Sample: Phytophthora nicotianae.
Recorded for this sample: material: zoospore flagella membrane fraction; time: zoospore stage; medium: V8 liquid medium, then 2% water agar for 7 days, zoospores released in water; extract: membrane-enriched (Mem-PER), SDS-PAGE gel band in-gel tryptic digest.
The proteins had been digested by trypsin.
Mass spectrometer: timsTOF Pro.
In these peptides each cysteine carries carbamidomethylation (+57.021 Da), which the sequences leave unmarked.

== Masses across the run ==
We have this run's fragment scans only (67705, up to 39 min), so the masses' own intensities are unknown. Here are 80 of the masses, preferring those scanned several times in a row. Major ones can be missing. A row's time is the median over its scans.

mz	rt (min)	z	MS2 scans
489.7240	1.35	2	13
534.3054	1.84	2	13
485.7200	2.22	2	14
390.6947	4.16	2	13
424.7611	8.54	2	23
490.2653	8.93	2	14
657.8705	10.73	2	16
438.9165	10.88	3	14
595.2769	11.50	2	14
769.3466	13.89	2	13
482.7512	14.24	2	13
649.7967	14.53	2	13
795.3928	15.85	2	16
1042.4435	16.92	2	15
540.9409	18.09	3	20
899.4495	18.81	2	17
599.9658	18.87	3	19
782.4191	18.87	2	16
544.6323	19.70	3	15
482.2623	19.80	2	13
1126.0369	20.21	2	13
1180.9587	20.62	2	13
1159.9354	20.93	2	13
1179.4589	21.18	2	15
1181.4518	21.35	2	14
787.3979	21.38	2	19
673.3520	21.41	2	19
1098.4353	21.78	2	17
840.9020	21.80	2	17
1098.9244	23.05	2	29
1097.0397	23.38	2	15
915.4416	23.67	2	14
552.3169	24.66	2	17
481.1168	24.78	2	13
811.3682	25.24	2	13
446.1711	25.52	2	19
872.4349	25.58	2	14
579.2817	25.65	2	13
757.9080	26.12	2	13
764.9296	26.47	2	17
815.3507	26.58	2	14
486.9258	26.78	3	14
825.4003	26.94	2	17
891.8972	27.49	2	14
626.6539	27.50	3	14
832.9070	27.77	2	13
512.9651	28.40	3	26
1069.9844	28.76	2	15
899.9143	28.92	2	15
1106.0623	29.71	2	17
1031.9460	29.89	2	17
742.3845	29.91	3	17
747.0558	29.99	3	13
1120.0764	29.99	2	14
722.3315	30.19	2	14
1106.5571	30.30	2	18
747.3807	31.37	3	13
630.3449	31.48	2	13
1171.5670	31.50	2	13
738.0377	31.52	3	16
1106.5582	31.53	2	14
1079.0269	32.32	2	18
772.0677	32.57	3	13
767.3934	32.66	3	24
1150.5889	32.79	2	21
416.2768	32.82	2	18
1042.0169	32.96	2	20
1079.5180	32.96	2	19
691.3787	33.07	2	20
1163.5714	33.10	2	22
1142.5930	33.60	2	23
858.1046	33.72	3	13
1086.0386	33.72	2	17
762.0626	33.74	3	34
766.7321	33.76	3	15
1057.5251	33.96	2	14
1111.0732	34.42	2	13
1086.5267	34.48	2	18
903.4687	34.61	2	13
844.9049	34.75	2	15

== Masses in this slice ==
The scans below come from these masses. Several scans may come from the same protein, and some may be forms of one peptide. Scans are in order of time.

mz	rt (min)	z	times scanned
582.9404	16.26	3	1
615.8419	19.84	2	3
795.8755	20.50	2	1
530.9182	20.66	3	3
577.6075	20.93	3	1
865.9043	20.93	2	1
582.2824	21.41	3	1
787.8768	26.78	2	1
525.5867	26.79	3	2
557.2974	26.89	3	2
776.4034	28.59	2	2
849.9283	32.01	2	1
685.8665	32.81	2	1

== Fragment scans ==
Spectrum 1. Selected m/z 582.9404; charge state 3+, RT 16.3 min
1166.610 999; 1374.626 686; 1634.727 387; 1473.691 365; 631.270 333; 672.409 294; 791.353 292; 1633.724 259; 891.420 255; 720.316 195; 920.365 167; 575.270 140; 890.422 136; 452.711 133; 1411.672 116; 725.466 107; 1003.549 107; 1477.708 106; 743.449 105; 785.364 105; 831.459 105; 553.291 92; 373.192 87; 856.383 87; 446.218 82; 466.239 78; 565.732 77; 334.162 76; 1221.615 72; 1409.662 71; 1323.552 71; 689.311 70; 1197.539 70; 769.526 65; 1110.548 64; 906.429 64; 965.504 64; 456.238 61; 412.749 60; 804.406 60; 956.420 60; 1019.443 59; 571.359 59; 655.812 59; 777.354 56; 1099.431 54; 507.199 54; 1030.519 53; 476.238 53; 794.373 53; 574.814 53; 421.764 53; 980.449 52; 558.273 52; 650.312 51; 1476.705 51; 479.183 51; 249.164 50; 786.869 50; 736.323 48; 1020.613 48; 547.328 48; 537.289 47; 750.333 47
Matches:
- ICVLGNAVHCEM(+15.99)AEK - firm
Peaks accounted for:
373.192  b3
631.270  y11++
736.323  b13++
920.365  y7
1019.443  y8
1197.539  y11-CH4SO
1374.626  y12
1473.691  y13
1633.724  y14
1634.727  y14 13C

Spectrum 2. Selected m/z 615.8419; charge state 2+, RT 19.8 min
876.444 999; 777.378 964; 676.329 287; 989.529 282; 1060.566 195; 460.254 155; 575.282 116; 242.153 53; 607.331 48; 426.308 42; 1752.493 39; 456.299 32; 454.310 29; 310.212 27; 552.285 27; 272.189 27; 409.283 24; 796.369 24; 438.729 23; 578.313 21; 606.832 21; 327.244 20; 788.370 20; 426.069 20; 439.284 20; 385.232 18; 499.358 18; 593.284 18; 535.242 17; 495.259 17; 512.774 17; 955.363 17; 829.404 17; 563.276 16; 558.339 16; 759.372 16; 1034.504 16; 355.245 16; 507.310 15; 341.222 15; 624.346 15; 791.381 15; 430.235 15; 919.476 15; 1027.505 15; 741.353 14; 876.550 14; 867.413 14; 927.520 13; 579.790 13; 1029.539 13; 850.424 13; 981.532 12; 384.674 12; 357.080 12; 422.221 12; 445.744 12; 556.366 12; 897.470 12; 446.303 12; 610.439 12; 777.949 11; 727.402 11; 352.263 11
Matches:
- GIAIVTTDTSPR - firm
Peaks accounted for:
242.153  b3
426.308  a5
438.729  y8++
454.310  b5
460.254  y4
575.282  y5
606.832  precursor-H2O++
607.331  precursor-NH3++
676.329  y6
759.372  y7-H2O
777.378  y7
876.444  y8
989.529  y9
1060.566  y10

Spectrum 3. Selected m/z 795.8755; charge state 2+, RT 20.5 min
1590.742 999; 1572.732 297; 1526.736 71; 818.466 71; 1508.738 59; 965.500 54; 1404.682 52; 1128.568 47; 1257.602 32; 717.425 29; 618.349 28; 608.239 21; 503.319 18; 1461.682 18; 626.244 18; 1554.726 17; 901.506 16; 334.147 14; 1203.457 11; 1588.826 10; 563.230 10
Matches:
- EGFEYM(+15.99)TVDDLKK - firm
Peaks accounted for:
503.319  y4
608.239  b5-H2O
618.349  y5
626.244  b5
717.425  y6
818.466  y7
901.506  y8-CH4SO
965.500  y8
1128.568  y9
1203.457  b10
1257.602  y10
1404.682  y11
1461.682  y12
1590.742  precursor

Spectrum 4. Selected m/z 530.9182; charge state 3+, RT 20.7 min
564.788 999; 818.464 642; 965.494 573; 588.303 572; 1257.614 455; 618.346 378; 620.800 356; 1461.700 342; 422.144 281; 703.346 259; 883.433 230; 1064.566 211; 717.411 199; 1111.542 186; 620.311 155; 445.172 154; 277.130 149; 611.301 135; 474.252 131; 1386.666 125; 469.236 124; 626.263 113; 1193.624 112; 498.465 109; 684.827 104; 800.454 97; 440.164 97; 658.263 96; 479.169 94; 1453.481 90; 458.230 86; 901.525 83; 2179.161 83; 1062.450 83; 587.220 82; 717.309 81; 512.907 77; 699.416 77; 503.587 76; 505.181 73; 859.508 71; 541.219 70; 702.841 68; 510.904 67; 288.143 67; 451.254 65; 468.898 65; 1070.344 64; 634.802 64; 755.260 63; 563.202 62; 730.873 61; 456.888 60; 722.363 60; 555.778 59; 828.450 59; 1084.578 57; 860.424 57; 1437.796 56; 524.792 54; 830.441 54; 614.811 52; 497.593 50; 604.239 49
The same neutral mass as scan 3, in a different charge state and at about the same time. Shared peaks include that scan's y5, y6, y7, y8, y10 and y12.
Matches:
- EGFEYM(+15.99)TVDDLKK - firm
Peaks accounted for:
445.172  b4-H2O
468.898  y11+++
474.252  y8-H2O++
555.778  y9-H2O++
564.788  y9++
587.220  FEYM(+15.99) internal
618.346  y5
620.311  y10-H2O++
620.800  y10-NH3++
699.416  y6-H2O
702.841  y11++
717.411  y6
755.260  b6-H2O
800.454  y7-H2O
818.464  y7
965.494  y8
1064.566  y9-CH4SO
1111.542  y9-NH3
1257.614  y10
1386.666  y11-H2O
1461.700  y12

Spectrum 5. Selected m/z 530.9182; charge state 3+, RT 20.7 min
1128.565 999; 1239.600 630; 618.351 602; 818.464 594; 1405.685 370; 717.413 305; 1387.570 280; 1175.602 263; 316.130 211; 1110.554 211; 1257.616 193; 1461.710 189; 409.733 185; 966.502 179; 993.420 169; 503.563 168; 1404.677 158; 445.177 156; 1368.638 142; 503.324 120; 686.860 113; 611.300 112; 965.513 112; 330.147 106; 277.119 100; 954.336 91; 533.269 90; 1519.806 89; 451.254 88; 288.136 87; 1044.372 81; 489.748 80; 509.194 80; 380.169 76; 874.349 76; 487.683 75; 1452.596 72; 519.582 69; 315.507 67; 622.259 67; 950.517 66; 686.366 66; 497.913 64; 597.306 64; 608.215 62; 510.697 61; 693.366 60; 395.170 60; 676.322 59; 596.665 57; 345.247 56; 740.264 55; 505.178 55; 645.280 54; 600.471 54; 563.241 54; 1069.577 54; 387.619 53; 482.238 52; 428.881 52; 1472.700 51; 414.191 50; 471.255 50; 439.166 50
Same precursor as scan 4 and at about the same time. Shared peaks include scan 4's y5, y6, y7, y8, y10 and y12.
Matches:
- EGFEYM(+15.99)TVDDLKK - firm
Peaks accounted for:
277.119  FE internal
316.130  b3-H2O
409.733  y7++
445.177  b4-H2O
503.324  y4
618.351  y5
717.413  y6
818.464  y7
874.349  b7
965.513  y8
1110.554  y9-H2O
1128.565  y9
1239.600  y10-H2O
1257.616  y10
1404.677  y11
1461.710  y12

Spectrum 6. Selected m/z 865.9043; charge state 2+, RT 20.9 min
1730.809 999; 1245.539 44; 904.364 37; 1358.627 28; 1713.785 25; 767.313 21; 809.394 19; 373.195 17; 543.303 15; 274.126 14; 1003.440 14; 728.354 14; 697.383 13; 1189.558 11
Against scan 1, the neutral mass is about 16.01 Da lighter. Shared peaks include scan 1's b3. Shifted by that mass: that scan's y7 to 904.364, y8 to 1003.440, y12 to 1358.627.
Matches:
- ICVLGNAVHCEMAEK - good
Peaks accounted for:
274.126  b2
373.195  b3
543.303  b5
767.313  y6
904.364  y7
1003.440  y8
1245.539  y11
1358.627  y12
1730.809  precursor

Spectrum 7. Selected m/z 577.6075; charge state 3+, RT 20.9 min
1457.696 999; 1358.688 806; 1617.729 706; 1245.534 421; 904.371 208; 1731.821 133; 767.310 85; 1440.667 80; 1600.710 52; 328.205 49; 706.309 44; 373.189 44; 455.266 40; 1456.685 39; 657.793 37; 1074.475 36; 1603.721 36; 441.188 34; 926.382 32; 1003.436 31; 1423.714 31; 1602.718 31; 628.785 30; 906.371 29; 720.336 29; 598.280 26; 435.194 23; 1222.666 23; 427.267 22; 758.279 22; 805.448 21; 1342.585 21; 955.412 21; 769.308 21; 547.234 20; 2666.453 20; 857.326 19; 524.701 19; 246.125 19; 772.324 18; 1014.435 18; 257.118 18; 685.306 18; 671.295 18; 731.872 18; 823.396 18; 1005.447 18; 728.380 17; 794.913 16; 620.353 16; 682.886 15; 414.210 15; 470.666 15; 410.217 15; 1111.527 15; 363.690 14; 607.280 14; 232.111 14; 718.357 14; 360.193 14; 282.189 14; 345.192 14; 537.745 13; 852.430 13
Same neutral mass as scan 6, in a different charge state and at about the same time. Shared peaks include that scan's b3, y6, y7, y8 and y11.
Matches:
- ICVLGNAVHCEMAEK - firm
Peaks accounted for:
246.125  a2
373.189  b3
537.745  y9++
607.280  y5
728.380  b7
767.310  y6
904.371  y7
1003.436  y8
1074.475  y9
1245.534  y11
1440.667  y13-NH3
1457.696  y13
1600.710  y14-NH3
1617.729  y14

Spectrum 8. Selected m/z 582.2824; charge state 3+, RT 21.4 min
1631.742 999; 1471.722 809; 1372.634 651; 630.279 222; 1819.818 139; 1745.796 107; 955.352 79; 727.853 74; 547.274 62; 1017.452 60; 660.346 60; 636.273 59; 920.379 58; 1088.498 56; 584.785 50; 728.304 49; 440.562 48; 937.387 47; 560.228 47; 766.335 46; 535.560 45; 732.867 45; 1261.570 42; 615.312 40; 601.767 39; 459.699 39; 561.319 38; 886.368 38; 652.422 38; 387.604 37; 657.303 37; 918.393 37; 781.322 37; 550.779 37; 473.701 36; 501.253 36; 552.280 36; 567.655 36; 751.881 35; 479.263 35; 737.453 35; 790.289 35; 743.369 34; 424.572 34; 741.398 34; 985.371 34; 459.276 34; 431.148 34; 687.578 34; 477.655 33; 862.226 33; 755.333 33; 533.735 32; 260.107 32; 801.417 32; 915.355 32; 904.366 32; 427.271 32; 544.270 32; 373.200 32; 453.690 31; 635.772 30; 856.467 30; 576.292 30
Matches:
- ICVLGNAVHCE(+14.02)MAEK - tentative
- ICVLGNAVHCEMAE(+14.02)K - tentative
These differ only in where the modification sits.
Peaks accounted for (first sequence):
260.107  CV internal
459.699  y7++
601.767  y10++
630.279  y11++
727.853  y13-NH3++
781.322  y6
918.393  y7
1017.452  y8
1088.498  y9
1372.634  y12
1471.722  y13
1631.742  y14

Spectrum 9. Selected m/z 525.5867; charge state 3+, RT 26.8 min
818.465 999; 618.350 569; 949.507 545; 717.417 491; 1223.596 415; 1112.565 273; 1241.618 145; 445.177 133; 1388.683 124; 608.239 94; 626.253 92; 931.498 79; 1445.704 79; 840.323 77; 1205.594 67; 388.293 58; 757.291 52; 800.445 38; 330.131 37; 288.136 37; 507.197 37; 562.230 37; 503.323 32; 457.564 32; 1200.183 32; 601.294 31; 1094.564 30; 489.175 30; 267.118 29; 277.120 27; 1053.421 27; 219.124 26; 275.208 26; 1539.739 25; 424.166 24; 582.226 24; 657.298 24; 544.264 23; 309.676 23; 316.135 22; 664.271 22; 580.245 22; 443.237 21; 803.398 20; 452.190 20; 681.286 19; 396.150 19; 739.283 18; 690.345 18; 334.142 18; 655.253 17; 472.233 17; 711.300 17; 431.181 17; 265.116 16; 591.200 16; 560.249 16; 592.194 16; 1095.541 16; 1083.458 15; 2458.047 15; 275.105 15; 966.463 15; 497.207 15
Relative to scan 4, this peptide measures about 15.99 Da lighter. Shared peaks include that scan's y5, y6 and y7. Shifted by that mass: that scan's y8 to 949.507, y10 to 1241.618, y12 to 1445.704.
Matches:
- EGFEYMTVDDLKK - firm
Peaks accounted for:
275.208  y2
277.120  FE internal
309.676  y5++
316.135  b3-H2O
330.131  VDD internal
334.142  b3
388.293  y3
431.181  TVDD internal
445.177  b4-H2O
497.207  GFEY internal
503.323  y4
608.239  b5-H2O
618.350  y5
626.253  b5
717.417  y6
739.283  b6-H2O
757.291  b6
800.445  y7-H2O
818.465  y7
840.323  b7-H2O
931.498  y8-H2O
949.507  y8
1094.564  y9-H2O
1095.541  y9-NH3
1112.565  y9
1223.596  y10-H2O
1241.618  y10
1388.683  y11
1445.704  y12

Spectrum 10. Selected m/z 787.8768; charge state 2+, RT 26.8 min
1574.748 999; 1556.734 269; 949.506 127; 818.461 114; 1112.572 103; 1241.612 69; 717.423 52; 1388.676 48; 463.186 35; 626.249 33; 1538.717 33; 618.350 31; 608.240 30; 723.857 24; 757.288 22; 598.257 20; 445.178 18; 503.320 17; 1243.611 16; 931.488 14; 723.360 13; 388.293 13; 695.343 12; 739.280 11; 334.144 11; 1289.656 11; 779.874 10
The same neutral mass as scan 9, at another charge and at about the same time. Recurring here: scan 9's y4, y5, y6, y7, y8, y9, y10 and y11.
Matches:
- EGFEYMTVDDLKK - firm
Peaks accounted for:
334.144  b3
388.293  y3
445.178  b4-H2O
463.186  b4
503.320  y4
598.257  a5
608.240  b5-H2O
618.350  y5
626.249  b5
717.423  y6
723.360  y12++
739.280  b6-H2O
757.288  b6
818.461  y7
931.488  y8-H2O
949.506  y8
1112.572  y9
1241.612  y10
1388.676  y11
1574.748  precursor

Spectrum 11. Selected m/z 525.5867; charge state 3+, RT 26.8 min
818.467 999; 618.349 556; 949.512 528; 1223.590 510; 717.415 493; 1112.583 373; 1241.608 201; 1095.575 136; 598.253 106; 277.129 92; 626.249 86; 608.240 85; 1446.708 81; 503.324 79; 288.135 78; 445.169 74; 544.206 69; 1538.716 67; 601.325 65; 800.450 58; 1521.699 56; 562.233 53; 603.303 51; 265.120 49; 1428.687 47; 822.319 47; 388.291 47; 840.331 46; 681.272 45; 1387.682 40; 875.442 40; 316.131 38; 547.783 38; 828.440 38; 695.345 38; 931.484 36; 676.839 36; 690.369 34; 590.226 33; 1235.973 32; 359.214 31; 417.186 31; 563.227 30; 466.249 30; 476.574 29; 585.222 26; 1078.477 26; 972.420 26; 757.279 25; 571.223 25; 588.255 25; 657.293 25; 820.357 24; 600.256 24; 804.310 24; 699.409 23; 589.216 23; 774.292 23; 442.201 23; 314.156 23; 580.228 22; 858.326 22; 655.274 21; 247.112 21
Same precursor as scan 9 and at about the same time. Shared peaks include scan 9's y3, y4, y5, y6, y7, y8, y9 and y10.
Matches:
- EGFEYMTVDDLKK - firm
Peaks accounted for:
316.131  b3-H2O
359.214  y6++
388.291  y3
445.169  b4-H2O
466.249  y8-H2O++
503.324  y4
547.783  y9-H2O++
571.223  FEYM internal
598.253  a5
601.325  y5-NH3
608.240  b5-H2O
618.349  y5
626.249  b5
699.409  y6-H2O
717.415  y6
757.279  b6
800.450  y7-H2O
818.467  y7
840.331  b7-H2O
858.326  b7
931.484  y8-H2O
949.512  y8
1112.583  y9
1223.590  y10-H2O
1241.608  y10
1428.687  y12-NH3

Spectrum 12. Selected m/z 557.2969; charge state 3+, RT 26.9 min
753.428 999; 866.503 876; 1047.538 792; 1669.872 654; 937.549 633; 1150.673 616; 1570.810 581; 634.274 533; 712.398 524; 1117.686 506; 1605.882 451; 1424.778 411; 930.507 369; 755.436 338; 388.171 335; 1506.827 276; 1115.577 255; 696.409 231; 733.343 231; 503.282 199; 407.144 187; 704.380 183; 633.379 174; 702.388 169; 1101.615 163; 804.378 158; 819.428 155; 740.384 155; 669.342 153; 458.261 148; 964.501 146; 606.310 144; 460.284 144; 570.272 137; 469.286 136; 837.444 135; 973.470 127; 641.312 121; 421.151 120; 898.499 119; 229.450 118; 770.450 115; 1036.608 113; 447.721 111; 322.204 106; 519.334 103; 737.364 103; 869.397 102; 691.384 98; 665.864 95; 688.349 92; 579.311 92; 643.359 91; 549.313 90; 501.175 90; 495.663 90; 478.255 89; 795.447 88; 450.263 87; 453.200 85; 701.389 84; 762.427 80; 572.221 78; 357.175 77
Matches:
- VM(+15.99)CLNVAIGHVALEK - firm
Peaks accounted for:
407.144  b3
460.284  y4
469.286  y9++
570.272  b5-CH4SO
634.274  b5
669.342  b6-CH4SO
696.409  y6
712.398  y13++
733.343  b6
740.384  b7-CH4SO
753.428  y7
804.378  b7
866.503  y8
937.549  y9
1036.608  y10
1150.673  y11
1506.827  y14-CH4SO
1570.810  y14

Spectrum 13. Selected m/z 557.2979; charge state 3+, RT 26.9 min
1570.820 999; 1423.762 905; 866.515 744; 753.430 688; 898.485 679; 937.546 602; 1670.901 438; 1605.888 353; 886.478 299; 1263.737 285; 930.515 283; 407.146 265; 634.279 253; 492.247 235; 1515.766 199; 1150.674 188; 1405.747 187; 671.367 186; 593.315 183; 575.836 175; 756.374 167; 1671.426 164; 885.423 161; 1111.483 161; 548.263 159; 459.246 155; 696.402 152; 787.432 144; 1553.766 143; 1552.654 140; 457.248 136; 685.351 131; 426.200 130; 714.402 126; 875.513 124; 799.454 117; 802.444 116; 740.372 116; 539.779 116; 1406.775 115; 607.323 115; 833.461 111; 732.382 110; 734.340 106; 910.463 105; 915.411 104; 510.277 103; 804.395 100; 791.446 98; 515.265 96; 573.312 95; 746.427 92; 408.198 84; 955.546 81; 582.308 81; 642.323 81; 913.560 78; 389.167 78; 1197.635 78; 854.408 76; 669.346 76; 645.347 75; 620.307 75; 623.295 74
The same precursor as scan 12 and at about the same time. Shared peaks include that scan's b5, b7, y6, y7, y8, y9, y11 and y14.
Matches:
- VM(+15.99)CLNVAIGHVALEK - firm
Peaks accounted for:
407.146  b3
575.836  y11++
634.279  b5
669.346  b6-CH4SO
696.402  y6
753.430  y7
804.395  b7
866.515  y8
937.546  y9
1150.674  y11
1263.737  y12
1405.747  y13-H2O
1406.775  y13-NH3
1423.762  y13
1553.766  y14-NH3
1570.820  y14

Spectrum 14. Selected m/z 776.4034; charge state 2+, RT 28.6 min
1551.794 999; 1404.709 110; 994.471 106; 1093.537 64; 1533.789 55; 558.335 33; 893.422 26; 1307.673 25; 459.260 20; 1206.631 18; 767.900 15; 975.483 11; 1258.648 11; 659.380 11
Matches:
- FPTLVTSNDSLTEK - firm
Peaks accounted for:
459.260  b4
558.335  b5
659.380  b6
767.900  precursor-NH3++
893.422  y8
975.483  b9
994.471  y9
1093.537  y10
1206.631  y11
1258.648  b12-H2O
1307.673  y12
1404.709  y13
1551.794  precursor

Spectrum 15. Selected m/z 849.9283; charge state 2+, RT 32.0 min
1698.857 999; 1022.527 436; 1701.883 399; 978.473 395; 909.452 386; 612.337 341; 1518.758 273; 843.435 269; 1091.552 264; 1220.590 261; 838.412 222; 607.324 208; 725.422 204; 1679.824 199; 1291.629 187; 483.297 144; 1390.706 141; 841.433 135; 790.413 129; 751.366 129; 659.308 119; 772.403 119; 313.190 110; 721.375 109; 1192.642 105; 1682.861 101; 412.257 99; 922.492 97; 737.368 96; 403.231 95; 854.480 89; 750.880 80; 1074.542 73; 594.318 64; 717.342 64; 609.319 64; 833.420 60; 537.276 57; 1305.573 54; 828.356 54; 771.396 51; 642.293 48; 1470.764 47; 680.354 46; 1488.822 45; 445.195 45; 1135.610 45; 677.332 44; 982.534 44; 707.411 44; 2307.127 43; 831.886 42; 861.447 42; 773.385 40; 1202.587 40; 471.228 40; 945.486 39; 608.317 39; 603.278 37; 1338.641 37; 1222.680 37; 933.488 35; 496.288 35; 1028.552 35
Matches:
- GTFNSGLLATEAGTFGR - firm
Peaks accounted for:
537.276  y5
608.317  y6
659.308  b7-H2O
677.332  b7
737.368  y7
772.403  b8-H2O
773.385  b8-NH3
790.413  b8
838.412  y8
841.433  precursor-NH3++
843.435  b9-H2O
861.447  b9
909.452  y9
945.486  b10-NH3
1022.527  y10
1091.552  b11
1135.610  y11
1192.642  y12
1202.587  b13-NH3
1698.857  precursor

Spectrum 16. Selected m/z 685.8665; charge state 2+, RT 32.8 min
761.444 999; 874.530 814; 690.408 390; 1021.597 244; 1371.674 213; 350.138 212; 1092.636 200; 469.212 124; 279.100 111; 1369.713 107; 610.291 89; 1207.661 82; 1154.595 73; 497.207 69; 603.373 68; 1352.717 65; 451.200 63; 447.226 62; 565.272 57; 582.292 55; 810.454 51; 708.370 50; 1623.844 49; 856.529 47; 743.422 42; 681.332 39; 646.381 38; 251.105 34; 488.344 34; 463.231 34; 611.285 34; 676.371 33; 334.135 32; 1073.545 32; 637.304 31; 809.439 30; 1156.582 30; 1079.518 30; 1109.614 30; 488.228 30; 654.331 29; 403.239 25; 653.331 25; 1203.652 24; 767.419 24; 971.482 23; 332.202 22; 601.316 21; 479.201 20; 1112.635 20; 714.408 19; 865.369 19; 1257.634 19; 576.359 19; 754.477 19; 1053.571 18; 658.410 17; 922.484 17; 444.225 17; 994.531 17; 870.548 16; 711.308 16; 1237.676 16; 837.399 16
Matches: no confident match

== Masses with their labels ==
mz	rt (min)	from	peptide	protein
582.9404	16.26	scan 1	ICVLGNAVHCEM(+15.99)AEK	Ribosomal protein (W2N8J6)
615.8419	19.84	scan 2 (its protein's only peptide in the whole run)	GIAIVTTDTSPR	S-formylglutathione hydrolase (W2MAJ7) (rests on one peptide)
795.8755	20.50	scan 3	EGFEYM(+15.99)TVDDLKK	Ribosomal protein (W2N8J6)
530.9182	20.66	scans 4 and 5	EGFEYM(+15.99)TVDDLKK	Ribosomal protein (W2N8J6)
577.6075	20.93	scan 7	ICVLGNAVHCEMAEK	Ribosomal protein (W2N8J6)
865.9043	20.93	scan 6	ICVLGNAVHCEMAEK	Ribosomal protein (W2N8J6)
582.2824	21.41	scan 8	ICVLGNAVHCE(+14.02)MAEK (site uncertain)	Ribosomal protein (W2N8J6)
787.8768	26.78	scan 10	EGFEYMTVDDLKK	Ribosomal protein (W2N8J6)
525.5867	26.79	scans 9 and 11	EGFEYMTVDDLKK	Ribosomal protein (W2N8J6)
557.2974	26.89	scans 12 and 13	VM(+15.99)CLNVAIGHVALEK	Ribosomal protein (W2N8J6)
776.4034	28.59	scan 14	FPTLVTSNDSLTEK	Ribosomal protein (W2N8J6)
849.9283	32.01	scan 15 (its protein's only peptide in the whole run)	GTFNSGLLATEAGTFGR	Major Facilitator Superfamily (MFS) (A0A0W8DZZ8) (rests on one peptide)
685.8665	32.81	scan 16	unknown	-

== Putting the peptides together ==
- Scans 1, 3, 4, 5, 6, 7, 8, 9, 10, 11, 12, 13 and 14: 4 peptides of Ribosomal protein (L914_10541, W2N8J6). These scans cover residues 76-103, 145-158 and 173-187 of its 229 residues.